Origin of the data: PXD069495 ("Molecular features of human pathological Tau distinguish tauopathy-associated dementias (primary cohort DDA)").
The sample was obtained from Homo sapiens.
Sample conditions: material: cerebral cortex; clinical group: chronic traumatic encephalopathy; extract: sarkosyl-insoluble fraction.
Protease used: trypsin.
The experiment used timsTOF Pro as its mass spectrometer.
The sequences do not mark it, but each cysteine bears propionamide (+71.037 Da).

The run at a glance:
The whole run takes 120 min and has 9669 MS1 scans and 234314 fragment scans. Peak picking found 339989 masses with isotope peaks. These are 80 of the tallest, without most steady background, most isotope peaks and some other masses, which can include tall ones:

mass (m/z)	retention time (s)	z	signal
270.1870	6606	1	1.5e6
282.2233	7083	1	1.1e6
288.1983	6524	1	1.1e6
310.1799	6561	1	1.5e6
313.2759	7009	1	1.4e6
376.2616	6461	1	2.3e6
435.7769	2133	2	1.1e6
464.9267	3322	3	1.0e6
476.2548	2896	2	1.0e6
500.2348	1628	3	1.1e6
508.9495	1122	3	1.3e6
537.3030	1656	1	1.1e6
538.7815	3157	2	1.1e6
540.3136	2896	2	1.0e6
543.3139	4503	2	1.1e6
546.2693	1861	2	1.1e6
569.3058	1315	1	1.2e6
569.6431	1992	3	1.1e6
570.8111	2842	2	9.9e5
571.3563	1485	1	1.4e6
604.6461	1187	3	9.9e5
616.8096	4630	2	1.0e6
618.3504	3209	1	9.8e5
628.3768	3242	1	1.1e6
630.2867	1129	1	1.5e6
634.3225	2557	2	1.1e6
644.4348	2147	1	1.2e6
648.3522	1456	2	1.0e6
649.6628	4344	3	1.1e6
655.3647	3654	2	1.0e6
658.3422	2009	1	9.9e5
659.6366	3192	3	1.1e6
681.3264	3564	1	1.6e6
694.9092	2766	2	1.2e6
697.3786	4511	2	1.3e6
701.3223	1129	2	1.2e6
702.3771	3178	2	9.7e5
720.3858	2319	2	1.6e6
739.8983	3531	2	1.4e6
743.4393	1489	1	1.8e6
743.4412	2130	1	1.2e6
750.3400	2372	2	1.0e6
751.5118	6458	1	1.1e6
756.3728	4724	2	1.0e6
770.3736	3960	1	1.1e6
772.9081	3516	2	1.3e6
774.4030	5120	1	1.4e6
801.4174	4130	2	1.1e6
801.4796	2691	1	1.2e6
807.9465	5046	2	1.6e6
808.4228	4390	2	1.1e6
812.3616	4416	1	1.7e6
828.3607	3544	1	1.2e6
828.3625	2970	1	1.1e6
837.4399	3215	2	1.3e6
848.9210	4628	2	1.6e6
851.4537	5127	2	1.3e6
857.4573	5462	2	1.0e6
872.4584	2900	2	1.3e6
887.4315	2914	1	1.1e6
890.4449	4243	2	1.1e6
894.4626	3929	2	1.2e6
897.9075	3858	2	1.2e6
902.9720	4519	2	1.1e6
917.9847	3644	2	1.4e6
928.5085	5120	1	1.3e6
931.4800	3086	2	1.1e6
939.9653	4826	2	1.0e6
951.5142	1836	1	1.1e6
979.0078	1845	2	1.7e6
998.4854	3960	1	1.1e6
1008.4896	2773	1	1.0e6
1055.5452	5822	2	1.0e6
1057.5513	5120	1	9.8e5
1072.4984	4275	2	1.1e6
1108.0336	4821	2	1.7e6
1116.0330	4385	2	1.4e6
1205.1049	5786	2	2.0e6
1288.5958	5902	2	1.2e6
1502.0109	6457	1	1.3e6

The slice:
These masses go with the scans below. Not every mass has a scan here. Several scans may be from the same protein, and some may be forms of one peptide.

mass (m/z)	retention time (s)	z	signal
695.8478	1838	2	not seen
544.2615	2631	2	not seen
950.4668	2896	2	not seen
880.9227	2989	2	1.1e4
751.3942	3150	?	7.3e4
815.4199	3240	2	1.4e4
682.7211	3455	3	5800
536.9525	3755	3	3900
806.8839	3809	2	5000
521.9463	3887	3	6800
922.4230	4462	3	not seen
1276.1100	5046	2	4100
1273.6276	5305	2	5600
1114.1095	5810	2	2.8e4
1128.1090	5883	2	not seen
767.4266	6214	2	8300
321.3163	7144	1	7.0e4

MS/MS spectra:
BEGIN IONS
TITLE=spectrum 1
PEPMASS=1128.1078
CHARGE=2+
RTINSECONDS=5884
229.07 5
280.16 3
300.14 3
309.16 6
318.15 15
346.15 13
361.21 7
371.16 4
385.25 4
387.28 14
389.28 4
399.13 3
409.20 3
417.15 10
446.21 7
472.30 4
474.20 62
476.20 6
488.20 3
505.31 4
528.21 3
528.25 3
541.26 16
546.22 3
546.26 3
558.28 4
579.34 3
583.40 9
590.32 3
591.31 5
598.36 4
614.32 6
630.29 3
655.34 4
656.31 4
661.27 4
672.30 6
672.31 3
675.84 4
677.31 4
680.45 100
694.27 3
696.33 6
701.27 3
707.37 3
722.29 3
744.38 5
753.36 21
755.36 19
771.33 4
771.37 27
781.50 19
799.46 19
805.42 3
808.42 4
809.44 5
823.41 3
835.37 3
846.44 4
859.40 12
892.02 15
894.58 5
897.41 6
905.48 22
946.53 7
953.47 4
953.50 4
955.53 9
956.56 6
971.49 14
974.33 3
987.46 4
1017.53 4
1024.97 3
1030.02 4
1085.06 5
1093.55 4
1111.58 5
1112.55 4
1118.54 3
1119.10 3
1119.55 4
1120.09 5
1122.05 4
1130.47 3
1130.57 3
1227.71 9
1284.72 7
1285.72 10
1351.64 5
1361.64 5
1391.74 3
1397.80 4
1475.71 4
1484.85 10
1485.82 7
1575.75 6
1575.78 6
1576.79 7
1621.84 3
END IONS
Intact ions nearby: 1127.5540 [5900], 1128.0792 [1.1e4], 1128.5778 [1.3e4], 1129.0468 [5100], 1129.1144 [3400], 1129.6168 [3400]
Assigned peaks: y3 = 387.28; y5 = 583.40; y6 = 680.45; y7 = 781.50; y8 = 894.58; y11 = 1227.71; y12 = 1284.72; y13 = 1397.80; y14 = 1484.85; y18^2+ = 955.53; b3 = 346.15; b4 = 474.20; b6 = 672.30; b7 = 771.37; b9 = 971.49; b13 = 1361.64; b15 = 1575.78; y18-H2O^2+ = 946.53; b2-H2O = 229.07; b7-H2O = 753.36; b9-H2O = 953.47; a3 = 318.15; a4 = 446.21; parent-H2O^2+ = 1119.10; y12 13C = 1285.72; b15 13C = 1576.79
Plausible peptides:
1. [Formyl]-MSVQPTVSLGGFEITPPVVLR (probable, 90%)
Protein: Nucleophosmin (NPM1, P06748)

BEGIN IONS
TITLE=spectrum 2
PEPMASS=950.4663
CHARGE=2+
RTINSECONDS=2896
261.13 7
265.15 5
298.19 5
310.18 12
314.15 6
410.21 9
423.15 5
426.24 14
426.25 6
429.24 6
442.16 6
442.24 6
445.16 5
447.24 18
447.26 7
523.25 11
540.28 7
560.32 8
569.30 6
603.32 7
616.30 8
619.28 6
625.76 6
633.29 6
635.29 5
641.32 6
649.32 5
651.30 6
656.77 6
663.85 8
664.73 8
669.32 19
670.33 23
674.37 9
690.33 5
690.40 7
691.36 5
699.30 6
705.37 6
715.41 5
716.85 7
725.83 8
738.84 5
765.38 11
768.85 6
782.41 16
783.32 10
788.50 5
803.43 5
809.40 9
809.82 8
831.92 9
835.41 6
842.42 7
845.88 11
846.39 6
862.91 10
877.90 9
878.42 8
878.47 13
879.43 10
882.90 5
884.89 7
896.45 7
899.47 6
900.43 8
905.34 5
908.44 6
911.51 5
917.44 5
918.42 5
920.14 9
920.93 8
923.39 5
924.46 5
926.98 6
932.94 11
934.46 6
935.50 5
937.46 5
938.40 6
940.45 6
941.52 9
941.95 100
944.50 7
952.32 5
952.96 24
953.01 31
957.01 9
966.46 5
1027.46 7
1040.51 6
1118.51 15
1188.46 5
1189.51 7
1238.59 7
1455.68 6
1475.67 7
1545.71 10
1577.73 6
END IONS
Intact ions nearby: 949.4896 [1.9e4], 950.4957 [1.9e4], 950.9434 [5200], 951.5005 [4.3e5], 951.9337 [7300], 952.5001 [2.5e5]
Assigned peaks: y2 = 310.18; y3 = 447.24; y4 = 560.32; y5 = 674.37; y7 = 917.44; y9 = 1118.51; y10^2+ = 616.30; b4 = 426.24; b5 = 540.28; b6 = 669.32; b7 = 782.41; b8 = 896.45; y7-NH3 = 900.43; b5-NH3 = 523.25; b6-H2O = 651.30; b7-NH3 = 765.38; b8-NH3 = 879.43; b9-NH3 = 966.46; parent-NH3^2+ = 941.95
Plausible peptides:
1. PLNTNELNSNENIHYK (secure, 99%)
Protein: Calmodulin-regulated spectrin-associated protein 2 (CAMSAP2, Q08AD1)

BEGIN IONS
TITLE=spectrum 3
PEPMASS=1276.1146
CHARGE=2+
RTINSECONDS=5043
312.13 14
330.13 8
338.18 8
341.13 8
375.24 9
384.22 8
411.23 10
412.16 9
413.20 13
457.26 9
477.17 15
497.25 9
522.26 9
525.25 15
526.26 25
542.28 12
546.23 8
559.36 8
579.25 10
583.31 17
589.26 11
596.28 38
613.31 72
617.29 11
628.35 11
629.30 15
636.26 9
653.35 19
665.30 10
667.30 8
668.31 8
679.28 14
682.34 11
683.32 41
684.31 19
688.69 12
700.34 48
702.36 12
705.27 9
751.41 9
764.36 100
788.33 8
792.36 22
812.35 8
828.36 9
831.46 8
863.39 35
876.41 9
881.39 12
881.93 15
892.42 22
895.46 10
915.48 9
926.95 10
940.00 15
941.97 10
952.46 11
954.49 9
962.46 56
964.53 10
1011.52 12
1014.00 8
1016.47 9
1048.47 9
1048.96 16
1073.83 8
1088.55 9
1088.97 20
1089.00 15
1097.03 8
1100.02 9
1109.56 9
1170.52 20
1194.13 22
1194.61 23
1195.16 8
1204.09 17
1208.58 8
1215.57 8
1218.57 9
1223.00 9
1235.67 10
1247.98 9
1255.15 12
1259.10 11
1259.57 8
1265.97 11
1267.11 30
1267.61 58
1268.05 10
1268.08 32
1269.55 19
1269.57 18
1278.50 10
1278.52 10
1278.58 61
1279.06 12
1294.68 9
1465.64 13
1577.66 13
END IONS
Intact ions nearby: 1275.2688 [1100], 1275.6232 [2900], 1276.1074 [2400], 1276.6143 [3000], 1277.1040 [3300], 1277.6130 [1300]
Assigned peaks: y3 = 411.23; y5 = 653.35; y7 = 895.46; b4 = 542.28; b5 = 613.31; b6 = 700.34; y4-H2O = 522.26; b3-NH3 = 412.16; b4-NH3 = 525.25; b5-NH3 = 596.28; b6-H2O = 682.34; b6-NH3 = 683.32; parent-H2O^2+ = 1267.11; parent-NH3^2+ = 1267.61
Plausible peptides:
1. QWNLASPSEETLNEGEILEYTK (probable, 90%)
Protein: Calmodulin-regulated spectrin-associated protein 2 (CAMSAP2, Q08AD1)

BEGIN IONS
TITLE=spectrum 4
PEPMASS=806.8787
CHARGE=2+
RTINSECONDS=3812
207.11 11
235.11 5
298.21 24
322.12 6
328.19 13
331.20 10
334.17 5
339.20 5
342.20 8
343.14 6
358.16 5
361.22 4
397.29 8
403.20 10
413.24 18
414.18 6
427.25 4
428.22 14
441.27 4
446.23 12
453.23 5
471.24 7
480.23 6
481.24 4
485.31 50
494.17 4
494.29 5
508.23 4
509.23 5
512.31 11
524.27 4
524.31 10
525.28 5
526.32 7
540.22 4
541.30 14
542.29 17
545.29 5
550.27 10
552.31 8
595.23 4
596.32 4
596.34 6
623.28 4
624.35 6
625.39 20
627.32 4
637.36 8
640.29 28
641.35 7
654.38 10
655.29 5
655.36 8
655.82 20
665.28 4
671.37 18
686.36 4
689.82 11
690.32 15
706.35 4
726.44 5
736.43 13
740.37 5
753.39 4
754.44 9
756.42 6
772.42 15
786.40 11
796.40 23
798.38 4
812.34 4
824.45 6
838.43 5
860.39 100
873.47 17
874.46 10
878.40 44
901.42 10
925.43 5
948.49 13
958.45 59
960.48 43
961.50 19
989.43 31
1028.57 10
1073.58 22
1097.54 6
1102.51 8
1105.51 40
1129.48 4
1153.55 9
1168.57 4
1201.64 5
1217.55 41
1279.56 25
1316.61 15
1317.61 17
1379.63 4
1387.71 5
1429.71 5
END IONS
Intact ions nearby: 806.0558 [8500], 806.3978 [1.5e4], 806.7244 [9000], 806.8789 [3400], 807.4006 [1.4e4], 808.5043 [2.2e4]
Assigned peaks: y4 = 485.31; y6 = 671.37; y7 = 786.40; y8 = 901.42; y9 = 958.45; y10 = 1105.51; y11 = 1279.56; y11^2+ = 640.29; y12^2+ = 689.82; b2 = 235.11; b3 = 334.17; b4 = 508.23; b5 = 655.29; y5-H2O = 596.34; a2 = 207.11; int(PQL) = 339.20; y12^2+ 13C = 690.32
Plausible peptides:
1. SFVCFGDDGEPQLK (secure, 99%)
Protein: Calmodulin-regulated spectrin-associated protein 2 (CAMSAP2, Q08AD1)
Probable second peptide in the scan: LLDAQLSTGGIVDPSK, charge 2, m/z 807.45; its peaks: y3 = 331.20; b3 = 342.20; b4 = 413.24; b5 = 541.30; y5 = 545.29; b6 = 654.38; y9 = 873.47; y11 = 1073.58; y12 = 1201.64; y14 = 1387.71

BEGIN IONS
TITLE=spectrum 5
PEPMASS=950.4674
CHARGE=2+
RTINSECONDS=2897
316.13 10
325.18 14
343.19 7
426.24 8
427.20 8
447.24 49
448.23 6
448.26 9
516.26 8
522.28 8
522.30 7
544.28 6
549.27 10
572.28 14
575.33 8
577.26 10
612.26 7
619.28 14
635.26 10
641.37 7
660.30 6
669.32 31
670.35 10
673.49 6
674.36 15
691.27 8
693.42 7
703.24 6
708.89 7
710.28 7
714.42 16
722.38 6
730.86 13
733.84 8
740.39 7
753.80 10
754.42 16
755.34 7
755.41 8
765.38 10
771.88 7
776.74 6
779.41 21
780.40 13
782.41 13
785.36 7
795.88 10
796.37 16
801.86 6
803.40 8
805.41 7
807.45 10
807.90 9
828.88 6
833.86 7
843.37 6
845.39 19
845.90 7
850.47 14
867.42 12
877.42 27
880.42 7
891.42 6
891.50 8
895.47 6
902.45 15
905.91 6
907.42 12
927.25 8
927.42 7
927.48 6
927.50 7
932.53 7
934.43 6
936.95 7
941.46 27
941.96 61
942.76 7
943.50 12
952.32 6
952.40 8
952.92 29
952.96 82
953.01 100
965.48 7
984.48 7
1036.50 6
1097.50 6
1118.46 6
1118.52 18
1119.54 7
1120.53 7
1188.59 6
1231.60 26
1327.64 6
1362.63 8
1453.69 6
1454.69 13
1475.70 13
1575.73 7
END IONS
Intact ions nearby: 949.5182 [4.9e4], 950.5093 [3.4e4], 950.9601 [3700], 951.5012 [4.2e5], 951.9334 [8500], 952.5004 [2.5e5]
Same precursor as scan 2 and at about the same time. Shared peaks include scan 2's b4, b6, b7, y3, y5 and y9.
Assigned peaks: y3 = 447.24; y5 = 674.36; y6 = 803.40; y9 = 1118.52; y10 = 1231.60; y13 = 1575.73; y14^2+ = 845.39; b3 = 325.18; b4 = 426.24; b6 = 669.32; b7 = 782.41; b13 = 1453.69; b14^2+ = 795.88; b15^2+ = 877.42; b5-H2O = 522.28; b7-NH3 = 765.38; b9-H2O = 965.48; parent-H2O^2+ = 941.46; parent-NH3^2+ = 941.96
Plausible peptides:
1. PLNTNELNSNENIHYK (secure, 99%)
Protein: Calmodulin-regulated spectrin-associated protein 2 (CAMSAP2, Q08AD1)

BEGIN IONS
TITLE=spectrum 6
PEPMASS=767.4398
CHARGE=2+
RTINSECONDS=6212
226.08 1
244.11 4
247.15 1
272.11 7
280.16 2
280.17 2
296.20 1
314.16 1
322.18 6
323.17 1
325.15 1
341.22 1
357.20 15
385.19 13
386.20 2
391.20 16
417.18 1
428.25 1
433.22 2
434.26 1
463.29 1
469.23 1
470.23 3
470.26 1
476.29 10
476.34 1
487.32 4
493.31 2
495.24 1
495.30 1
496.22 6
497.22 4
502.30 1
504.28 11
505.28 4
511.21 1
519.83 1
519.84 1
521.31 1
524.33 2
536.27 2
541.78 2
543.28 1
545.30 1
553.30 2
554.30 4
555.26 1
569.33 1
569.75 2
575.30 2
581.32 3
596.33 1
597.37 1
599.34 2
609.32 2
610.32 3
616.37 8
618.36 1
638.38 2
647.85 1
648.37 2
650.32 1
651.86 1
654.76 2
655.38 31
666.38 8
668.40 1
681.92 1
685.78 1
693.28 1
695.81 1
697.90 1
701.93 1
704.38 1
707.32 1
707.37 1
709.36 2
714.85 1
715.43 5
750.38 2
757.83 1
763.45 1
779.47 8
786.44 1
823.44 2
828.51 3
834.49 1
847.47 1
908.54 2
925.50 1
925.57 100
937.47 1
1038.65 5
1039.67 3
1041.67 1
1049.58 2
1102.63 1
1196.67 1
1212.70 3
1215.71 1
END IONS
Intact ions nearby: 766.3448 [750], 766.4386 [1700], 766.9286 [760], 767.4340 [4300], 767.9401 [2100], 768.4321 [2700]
Assigned peaks: y4 = 487.32; y5 = 616.37; y6 = 715.43; y7 = 828.51; y8 = 925.57; y8^2+ = 463.29; y9 = 1038.65; y9^2+ = 519.83; y10 = 1212.70; y11^2+ = 655.38; b4 = 496.22; b5 = 609.32; y5-NH3 = 599.34; y8-NH3 = 908.54; int(PC-CO) = 244.11; int(PC) = 272.11; int(NLL) = 341.22; int(LPC) = 385.19; int(ENLL) = 470.26; int(PLVEN) = 553.30; int(PLVENL) = 666.38
Plausible peptides:
1. [Gln->pyro-Glu]-QLPCIPLVENLLK (secure, 99%)
Protein: Calmodulin-regulated spectrin-associated protein 2 (CAMSAP2, Q08AD1)

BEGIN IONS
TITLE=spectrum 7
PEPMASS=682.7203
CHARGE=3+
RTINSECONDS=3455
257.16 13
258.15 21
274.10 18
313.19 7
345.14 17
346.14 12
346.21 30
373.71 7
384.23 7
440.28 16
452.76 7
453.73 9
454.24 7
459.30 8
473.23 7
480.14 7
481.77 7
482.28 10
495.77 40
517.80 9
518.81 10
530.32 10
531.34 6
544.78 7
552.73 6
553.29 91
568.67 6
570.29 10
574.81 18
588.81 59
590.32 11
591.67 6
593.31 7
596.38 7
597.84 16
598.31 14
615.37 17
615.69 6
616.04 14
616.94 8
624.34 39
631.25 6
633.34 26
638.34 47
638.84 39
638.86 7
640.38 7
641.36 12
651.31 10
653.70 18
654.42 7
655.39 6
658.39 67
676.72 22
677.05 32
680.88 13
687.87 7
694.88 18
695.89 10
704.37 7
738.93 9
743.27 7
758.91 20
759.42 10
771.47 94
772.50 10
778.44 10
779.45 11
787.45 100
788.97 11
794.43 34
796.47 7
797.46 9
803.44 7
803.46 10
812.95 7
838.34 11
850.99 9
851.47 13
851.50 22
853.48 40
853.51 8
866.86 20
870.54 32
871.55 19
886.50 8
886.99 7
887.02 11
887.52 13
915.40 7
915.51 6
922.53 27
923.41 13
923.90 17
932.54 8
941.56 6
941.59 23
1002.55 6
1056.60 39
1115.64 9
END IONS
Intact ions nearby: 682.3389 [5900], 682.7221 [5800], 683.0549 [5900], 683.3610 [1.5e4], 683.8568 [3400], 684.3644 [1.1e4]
Assigned peaks: y3 = 346.21; y4 = 459.30; y5 = 530.32; y6 = 658.39; y7 = 771.47; y8 = 870.54; y9 = 941.59; y10 = 1056.60; y14^2+ = 738.93; y15^2+ = 787.45; y16^2+ = 851.50; y17^2+ = 887.02; y18^2+ = 922.53; y18^3+ = 615.37; b3 = 274.10; b4 = 345.14; b5 = 473.23; b6 = 570.29; b8 = 796.47; b9 = 853.48; b10^2+ = 495.77; b11^2+ = 553.29; b12^2+ = 588.81; b13^2+ = 638.34; b14^2+ = 694.88; b15^2+ = 758.91; b16^2+ = 794.43; b18^2+ = 886.50; y2-H2O = 257.16; y2-NH3 = 258.15; y6-NH3 = 641.36; y8-NH3 = 853.51; b8-H2O = 778.44; b11-NH3^2+ = 544.78; parent-H2O^3+ = 676.72; parent-NH3^3+ = 677.05; int(IQA) = 313.19; int(QALA) = 384.23; int(PLLGHD) = 633.34; y17^2+ 13C = 887.52
Plausible peptides:
1. SDAAKPLLGHDAVIQALAQK (secure, 99%)
Protein: Calmodulin-regulated spectrin-associated protein 2 (CAMSAP2, Q08AD1)

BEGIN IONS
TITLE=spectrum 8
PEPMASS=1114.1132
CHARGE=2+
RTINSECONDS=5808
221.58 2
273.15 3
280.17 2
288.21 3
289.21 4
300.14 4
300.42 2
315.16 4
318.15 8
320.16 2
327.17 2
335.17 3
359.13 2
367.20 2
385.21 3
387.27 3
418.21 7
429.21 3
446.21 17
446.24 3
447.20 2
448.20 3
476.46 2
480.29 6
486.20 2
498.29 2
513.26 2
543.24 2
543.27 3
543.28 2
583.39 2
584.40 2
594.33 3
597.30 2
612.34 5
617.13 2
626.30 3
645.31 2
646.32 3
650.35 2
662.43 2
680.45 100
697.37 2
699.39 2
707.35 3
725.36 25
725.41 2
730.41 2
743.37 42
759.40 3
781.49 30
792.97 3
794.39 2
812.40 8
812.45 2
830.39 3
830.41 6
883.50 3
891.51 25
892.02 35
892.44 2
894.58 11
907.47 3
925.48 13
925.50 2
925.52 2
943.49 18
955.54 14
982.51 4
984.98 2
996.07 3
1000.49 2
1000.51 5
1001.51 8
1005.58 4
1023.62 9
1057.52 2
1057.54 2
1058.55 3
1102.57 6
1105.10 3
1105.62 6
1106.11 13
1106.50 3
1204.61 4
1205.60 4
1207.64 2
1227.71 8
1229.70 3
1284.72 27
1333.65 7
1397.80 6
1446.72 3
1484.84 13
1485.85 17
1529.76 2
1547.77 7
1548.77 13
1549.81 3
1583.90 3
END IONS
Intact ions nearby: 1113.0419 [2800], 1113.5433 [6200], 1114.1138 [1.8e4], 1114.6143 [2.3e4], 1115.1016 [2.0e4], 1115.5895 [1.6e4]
Relative to scan 1, the neutral mass is about 27.99 Da lighter. Shared peaks include scan 1's y6, y7, y8, y11, y12, y13, y14 and y18^2+. Shifted by that mass: that scan's b4 to 446.21, b7 to 743.37, b9 to 943.49, b13 to 1333.65, b15 to 1547.77.
Assigned peaks: y2 = 288.21; y3 = 387.27; y5 = 583.39; y6 = 680.45; y7 = 781.49; y8 = 894.58; y9 = 1023.62; y11 = 1227.71; y12 = 1284.72; y13 = 1397.80; y14 = 1484.84; y15 = 1583.90; y17^2+ = 891.51; y18^2+ = 955.54; b3 = 318.15; b4 = 446.21; b5 = 543.27; b7 = 743.37; b8 = 830.41; b9 = 943.49; b10 = 1000.51; b11 = 1057.54; b12 = 1204.61; b13 = 1333.65; b14 = 1446.72; b15 = 1547.77; y19-H2O^2+ = 996.07; b3-H2O = 300.14; b6-H2O = 626.30; b7-H2O = 725.36; b8-H2O = 812.40; b9-H2O = 925.48; b10-H2O = 982.51; b15-H2O = 1529.76; a4 = 418.21; parent-H2O^2+ = 1105.10; parent-NH3^2+ = 1105.62; int(SVQ) = 315.16; int(PTVS) = 385.21; int(PTVSL) = 498.29; y17^2+ 13C = 892.02; b11 13C = 1058.55; y14 13C = 1485.85; b15 13C = 1548.77
Plausible peptides:
1. MSVQPTVSLGGFEITPPVVLR (secure, 99%)
Protein: Nucleophosmin (NPM1, P06748)

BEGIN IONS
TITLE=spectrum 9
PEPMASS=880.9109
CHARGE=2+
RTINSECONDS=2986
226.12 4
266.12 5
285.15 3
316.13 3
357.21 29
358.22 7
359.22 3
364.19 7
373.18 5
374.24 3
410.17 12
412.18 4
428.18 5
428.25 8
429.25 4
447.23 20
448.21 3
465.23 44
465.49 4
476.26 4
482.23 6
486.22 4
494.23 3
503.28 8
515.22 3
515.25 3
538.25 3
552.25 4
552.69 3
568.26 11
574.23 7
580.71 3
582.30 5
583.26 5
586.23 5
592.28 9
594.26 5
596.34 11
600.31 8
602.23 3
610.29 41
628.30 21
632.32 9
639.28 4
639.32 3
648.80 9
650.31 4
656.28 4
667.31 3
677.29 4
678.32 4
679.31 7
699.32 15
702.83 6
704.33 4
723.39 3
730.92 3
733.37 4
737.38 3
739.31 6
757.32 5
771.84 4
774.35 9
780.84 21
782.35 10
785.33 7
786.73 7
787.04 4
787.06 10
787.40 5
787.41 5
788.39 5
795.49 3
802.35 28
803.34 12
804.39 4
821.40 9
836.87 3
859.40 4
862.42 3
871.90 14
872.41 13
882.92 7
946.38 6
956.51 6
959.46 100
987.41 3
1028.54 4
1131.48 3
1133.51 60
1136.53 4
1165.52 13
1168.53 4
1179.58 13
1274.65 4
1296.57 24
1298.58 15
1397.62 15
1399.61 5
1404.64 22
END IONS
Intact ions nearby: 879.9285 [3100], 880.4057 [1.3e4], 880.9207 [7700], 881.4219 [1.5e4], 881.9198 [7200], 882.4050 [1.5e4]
Assigned peaks: y3 = 374.24; y4 = 503.28; y5 = 632.32; y6 = 733.37; y7 = 862.42; y8 = 959.46; y9 = 1133.51; y10 = 1296.57; y10^2+ = 648.80; y11 = 1397.62; y11^2+ = 699.32; y12^2+ = 780.84; b3 = 364.19; b4 = 465.23; b5 = 628.30; b6 = 802.35; y3-NH3 = 357.21; y12-H2O^2+ = 771.84; b4-H2O = 447.23; b5-H2O = 610.29; a5 = 600.31; a6 = 774.35; parent-H2O^2+ = 871.90; int(YTY-H2O) = 410.17; int(YTY) = 428.18; int(EEIN) = 486.22; int(PETEE) = 586.23; int(YTYC) = 602.23
Plausible peptides:
1. SLYTYCPETEEINK (secure, 99%)
Protein: Calmodulin-regulated spectrin-associated protein 2 (CAMSAP2, Q08AD1)

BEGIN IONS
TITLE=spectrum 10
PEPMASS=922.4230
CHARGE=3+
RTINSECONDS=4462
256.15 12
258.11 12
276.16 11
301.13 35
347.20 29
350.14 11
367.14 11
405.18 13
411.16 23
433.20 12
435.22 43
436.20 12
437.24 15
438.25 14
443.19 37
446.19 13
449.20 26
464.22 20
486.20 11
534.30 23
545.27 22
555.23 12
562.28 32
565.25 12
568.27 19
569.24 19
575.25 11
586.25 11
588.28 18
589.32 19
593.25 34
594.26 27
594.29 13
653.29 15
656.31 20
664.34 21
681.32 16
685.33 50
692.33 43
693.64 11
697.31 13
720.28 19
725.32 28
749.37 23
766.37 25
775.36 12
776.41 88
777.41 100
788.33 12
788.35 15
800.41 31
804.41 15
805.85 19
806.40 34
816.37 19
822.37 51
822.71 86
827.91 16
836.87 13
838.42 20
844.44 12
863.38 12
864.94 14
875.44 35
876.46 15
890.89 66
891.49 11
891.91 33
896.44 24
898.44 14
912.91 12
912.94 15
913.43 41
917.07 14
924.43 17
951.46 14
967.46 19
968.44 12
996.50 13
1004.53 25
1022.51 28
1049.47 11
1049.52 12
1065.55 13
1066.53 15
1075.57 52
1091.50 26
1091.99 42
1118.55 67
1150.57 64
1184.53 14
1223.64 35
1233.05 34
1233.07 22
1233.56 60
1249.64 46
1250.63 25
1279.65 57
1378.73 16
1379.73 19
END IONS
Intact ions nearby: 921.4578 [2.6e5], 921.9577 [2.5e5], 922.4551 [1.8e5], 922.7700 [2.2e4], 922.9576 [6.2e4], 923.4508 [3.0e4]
Assigned peaks: y2 = 276.16; y13^2+ = 725.32; y16^2+ = 890.89; y21^2+ = 1184.53; y22^2+ = 1233.05; y22^3+ = 822.37; b2 = 301.13; y7-NH3 = 720.28; b5-H2O = 653.29; y22^3+ 13C = 822.71
Plausible peptides:
1. WNPWSTNVPYATFTEHPM[Oxidation]AGADEK (probable, 90%)
Protein: Tumor protein p63-regulated gene 1-like protein (TPRG1L, Q5T0D9)
Probable second peptide in the scan: STGEAFVQFASQEIAEK, charge 2, m/z 921.45; its peaks: b5 = 446.19; y5 = 589.32; b6 = 593.25; y7 = 804.41; y9 = 1022.51; y10 = 1150.57; y11 = 1249.64

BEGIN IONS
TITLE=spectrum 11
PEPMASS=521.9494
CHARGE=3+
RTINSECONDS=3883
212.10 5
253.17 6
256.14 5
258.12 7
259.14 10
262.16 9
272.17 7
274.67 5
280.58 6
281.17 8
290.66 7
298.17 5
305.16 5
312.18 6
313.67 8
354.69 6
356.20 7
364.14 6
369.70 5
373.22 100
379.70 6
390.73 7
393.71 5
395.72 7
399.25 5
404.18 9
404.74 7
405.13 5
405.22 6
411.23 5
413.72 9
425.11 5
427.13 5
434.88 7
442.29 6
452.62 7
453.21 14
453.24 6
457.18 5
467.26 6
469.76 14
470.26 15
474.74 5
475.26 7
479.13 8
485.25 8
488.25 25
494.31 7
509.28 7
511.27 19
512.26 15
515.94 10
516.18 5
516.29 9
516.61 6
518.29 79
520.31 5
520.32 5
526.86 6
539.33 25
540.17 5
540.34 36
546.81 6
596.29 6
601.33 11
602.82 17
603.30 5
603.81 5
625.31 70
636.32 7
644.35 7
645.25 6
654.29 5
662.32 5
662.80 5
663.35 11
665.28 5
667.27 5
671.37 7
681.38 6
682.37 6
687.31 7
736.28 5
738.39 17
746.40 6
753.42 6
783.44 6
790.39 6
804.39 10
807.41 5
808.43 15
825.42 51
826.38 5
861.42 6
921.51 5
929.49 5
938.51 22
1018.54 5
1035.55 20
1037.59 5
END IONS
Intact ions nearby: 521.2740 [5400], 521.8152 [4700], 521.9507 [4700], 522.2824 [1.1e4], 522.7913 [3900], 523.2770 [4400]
Assigned peaks: y3 = 373.22; y4 = 488.25; y5 = 625.31; y6 = 738.39; y6^2+ = 369.70; y7 = 825.42; y8 = 938.51; y8^2+ = 469.76; y9 = 1035.55; y9^2+ = 518.29; y2-NH3 = 259.14; y3-NH3 = 356.20; y7-H2O = 807.41; y9-NH3 = 1018.54; y9-H2O^2+ = 509.28; b2-H2O = 212.10; b4-H2O = 511.27; b7-H2O = 808.43; b8-H2O = 921.51; b11-NH3^2+ = 636.32; parent-H2O^3+ = 515.94; int(PLS) = 298.17; y8^2+ 13C = 470.26
Plausible peptides:
1. QTLWPLSIHDPTR (secure, 99%)
Protein: Tumor protein p63-regulated gene 1-like protein (TPRG1L, Q5T0D9)

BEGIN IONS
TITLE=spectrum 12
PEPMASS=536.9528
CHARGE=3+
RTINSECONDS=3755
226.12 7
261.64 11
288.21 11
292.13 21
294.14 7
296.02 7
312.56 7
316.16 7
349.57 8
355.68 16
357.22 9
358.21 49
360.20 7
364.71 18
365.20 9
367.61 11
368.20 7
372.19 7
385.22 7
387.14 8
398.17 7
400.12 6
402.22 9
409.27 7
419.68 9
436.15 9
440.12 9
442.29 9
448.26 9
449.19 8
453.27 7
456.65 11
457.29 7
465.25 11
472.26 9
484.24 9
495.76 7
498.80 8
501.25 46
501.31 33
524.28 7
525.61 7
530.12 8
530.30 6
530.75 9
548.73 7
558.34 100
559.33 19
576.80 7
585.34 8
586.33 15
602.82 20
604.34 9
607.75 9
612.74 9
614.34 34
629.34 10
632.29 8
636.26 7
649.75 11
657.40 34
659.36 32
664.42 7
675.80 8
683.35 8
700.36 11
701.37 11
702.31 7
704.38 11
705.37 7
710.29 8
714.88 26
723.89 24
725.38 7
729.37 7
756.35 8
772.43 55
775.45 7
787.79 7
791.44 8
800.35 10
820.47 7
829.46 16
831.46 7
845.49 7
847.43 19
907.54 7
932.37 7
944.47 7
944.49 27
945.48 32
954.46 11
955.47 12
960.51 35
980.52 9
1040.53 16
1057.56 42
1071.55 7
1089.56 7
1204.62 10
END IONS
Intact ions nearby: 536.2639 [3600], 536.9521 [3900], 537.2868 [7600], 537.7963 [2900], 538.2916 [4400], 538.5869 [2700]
Assigned peaks: y3 = 358.21; y5 = 629.34; y7 = 829.46; y8 = 944.49; y9 = 1057.56; y10 = 1204.62; y10^2+ = 602.82; y10^3+ = 402.22; y11^2+ = 659.36; b2 = 292.13; b8 = 980.52; y6-NH3 = 725.38; y9-NH3 = 1040.53; y12-NH3^2+ = 714.88; int(SLR) = 357.22; int(LRD) = 385.22; y8 13C = 945.48
Plausible peptides:
1. YQLFLDSLRDPNK (secure, 99%)
Protein: KIF-binding protein (KIFBP, Q96EK5)

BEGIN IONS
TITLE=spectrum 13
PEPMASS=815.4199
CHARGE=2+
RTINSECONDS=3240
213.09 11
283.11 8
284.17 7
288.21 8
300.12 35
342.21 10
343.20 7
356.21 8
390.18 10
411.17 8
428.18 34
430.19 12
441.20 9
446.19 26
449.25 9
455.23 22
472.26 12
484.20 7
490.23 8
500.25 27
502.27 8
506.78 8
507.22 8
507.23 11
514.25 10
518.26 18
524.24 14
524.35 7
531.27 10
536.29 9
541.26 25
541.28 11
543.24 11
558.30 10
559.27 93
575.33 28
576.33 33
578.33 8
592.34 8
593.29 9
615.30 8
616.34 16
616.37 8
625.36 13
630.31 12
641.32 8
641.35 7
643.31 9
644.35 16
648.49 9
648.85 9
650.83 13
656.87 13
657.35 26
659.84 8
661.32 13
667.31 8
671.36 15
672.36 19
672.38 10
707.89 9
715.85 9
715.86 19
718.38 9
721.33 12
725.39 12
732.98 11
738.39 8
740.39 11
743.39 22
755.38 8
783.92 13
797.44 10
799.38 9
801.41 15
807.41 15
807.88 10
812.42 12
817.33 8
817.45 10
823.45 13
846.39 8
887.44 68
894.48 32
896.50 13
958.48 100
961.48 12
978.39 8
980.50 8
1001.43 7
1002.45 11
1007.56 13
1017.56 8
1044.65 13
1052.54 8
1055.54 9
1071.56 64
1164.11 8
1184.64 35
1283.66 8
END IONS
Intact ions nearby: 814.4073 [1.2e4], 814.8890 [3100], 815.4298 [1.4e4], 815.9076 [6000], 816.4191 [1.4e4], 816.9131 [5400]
Assigned peaks: y2 = 288.21; y5 = 671.36; y7 = 887.44; y8 = 958.48; y9 = 1071.56; y9^2+ = 536.29; y10 = 1184.64; y11^2+ = 656.87; b4 = 446.19; b5 = 559.27; b6 = 672.36; b7 = 743.39; y7-CH4SO = 823.45; y8-CH4SO = 894.48; y9-CH4SO = 1007.56; b3-H2O = 300.12; b4-H2O = 428.18; b5-H2O = 541.26; b7-H2O = 725.39; b8-H2O = 812.42; int(TQL) = 343.20
Plausible peptides:
1. DTTQLLASEM[Oxidation]VHLR (secure, 99%)
Protein: Calmodulin-regulated spectrin-associated protein 2 (CAMSAP2, Q08AD1)

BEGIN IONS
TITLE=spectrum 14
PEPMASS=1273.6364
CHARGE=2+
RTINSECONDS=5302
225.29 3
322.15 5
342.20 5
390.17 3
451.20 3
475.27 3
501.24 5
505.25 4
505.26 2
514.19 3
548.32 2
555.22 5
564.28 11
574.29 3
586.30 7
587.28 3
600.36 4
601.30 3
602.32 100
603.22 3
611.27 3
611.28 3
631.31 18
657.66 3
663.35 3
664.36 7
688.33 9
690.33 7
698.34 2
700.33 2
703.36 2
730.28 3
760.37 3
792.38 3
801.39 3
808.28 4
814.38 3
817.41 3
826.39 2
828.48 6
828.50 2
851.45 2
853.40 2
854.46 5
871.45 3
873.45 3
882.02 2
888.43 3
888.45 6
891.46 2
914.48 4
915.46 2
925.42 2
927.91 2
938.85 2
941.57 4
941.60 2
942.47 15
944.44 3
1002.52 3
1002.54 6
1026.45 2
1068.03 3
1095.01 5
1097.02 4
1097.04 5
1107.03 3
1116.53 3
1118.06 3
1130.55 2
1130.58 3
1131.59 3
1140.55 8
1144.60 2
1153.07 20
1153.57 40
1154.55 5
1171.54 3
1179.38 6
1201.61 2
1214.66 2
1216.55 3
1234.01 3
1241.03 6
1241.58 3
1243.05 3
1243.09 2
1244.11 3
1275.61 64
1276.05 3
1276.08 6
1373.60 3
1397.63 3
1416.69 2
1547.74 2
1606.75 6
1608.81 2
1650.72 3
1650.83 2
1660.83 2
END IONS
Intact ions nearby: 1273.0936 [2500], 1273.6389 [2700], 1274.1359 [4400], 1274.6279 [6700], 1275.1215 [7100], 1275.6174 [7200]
Assigned peaks: no assignments
Plausible peptides: unidentified

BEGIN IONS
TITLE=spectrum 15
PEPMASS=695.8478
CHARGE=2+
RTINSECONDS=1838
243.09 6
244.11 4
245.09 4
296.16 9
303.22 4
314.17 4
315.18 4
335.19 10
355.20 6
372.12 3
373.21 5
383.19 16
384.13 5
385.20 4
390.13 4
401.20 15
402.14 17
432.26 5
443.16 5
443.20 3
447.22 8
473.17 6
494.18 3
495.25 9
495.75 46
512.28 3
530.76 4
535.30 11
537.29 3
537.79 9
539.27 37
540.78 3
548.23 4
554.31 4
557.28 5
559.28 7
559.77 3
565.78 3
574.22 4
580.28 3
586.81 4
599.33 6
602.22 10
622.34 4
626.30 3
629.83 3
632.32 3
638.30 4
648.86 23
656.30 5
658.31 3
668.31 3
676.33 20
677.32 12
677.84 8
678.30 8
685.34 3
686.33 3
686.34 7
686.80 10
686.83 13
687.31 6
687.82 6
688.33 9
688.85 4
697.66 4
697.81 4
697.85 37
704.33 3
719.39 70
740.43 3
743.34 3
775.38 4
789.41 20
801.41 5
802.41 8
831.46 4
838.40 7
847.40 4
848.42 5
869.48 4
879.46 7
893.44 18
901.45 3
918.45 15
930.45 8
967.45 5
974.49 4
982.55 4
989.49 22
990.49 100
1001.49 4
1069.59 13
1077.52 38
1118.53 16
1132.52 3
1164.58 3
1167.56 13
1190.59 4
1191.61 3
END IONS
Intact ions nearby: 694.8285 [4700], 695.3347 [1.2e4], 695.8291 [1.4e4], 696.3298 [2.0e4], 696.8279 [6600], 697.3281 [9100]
Assigned peaks: y3 = 335.19; y5 = 535.30; y6 = 622.34; y7 = 719.39; y8 = 893.44; y8^2+ = 447.22; y9 = 990.49; y9^2+ = 495.75; y10 = 1077.52; y10^2+ = 539.27; y11 = 1190.59; b3 = 314.17; b4 = 401.20; y10-NH3^2+ = 530.76; y11-H2O^2+ = 586.81; b3-H2O = 296.16; b4-H2O = 383.19; a4 = 373.21; parent-H2O^2+ = 686.83; int(PCPSTV) = 656.30
Plausible peptides:
1. EALSPCPSTVSTK (secure, 99%)
Protein: Calmodulin-regulated spectrin-associated protein 2 (CAMSAP2, Q08AD1)

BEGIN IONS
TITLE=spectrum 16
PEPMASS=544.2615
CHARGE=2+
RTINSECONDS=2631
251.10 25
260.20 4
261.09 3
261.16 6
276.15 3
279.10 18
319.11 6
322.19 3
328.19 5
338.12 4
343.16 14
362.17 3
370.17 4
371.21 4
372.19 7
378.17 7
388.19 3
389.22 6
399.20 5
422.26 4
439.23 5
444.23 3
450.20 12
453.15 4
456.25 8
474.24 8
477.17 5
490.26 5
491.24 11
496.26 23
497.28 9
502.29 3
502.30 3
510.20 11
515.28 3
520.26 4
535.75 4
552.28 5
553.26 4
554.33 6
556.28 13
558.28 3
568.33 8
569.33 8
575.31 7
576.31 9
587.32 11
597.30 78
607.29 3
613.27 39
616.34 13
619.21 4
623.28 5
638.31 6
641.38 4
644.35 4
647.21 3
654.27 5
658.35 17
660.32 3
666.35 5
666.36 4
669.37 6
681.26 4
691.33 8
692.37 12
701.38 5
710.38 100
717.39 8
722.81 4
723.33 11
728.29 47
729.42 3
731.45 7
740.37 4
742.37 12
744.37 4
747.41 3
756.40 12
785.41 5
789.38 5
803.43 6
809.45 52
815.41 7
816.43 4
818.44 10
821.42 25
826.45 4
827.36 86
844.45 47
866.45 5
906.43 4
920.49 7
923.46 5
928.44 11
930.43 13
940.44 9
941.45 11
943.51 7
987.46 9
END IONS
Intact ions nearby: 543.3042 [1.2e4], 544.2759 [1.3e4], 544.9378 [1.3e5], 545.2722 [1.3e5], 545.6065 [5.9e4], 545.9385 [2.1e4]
Assigned peaks: y2 = 276.15; y3 = 450.20; y4 = 613.27; y5 = 728.29; y6 = 827.36; y7 = 940.44; b2 = 261.16; parent-NH3^2+ = 535.75
Plausible peptides:
1. FIVDYCEK (secure, 99%)
Protein: KIF-binding protein (KIFBP, Q96EK5)
Probable second peptide in the scan: NRPTSISWDGLDSGK, charge 3, m/z 544.94; its peaks: b5 = 556.28; b6 = 669.37; y7 = 691.33; b7 = 756.40

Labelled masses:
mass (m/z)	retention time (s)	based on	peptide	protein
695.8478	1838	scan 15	EALSPCPSTVSTK	CAMSAP2
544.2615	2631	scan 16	FIVDYCEK	KIFBP
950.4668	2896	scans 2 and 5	PLNTNELNSNENIHYK	CAMSAP2
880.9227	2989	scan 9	SLYTYCPETEEINK	CAMSAP2
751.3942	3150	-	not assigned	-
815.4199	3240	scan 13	DTTQLLASEM[Oxidation]VHLR	CAMSAP2
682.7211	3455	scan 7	SDAAKPLLGHDAVIQALAQK	CAMSAP2
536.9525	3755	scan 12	YQLFLDSLRDPNK	KIFBP
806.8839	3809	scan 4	SFVCFGDDGEPQLK	CAMSAP2
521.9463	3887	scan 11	QTLWPLSIHDPTR	TPRG1L
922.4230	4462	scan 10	WNPWSTNVPYATFTEHPM[Oxidation]AGADEK	TPRG1L
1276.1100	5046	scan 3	QWNLASPSEETLNEGEILEYTK	CAMSAP2
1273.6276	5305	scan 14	not assigned	-
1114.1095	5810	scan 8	MSVQPTVSLGGFEITPPVVLR	NPM1
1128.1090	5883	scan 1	[Formyl]-MSVQPTVSLGGFEITPPVVLR	NPM1
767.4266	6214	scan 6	[Gln->pyro-Glu]-QLPCIPLVENLLK	CAMSAP2
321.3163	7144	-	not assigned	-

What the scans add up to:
- Scans 2, 3, 4, 5, 6, 7, 9, 13 and 15: 8 peptides of Calmodulin-regulated spectrin-associated protein 2 (CAMSAP2, Q08AD1). These scans cover residues 91-110, 238-250, 514-529, 670-682, 752-765, 872-893, 1029-1042 and 1411-1424 of its 1489 residues.
- Scans 10 and 11: 2 peptides of Tumor protein p63-regulated gene 1-like protein (TPRG1L, Q5T0D9). These scans cover residues 44-56 and 179-202 of its 272 residues.
- Scans 12 and 16: 2 peptides of KIF-binding protein (KIFBP, Q96EK5). These scans cover residues 517-529 and 578-585 of its 621 residues.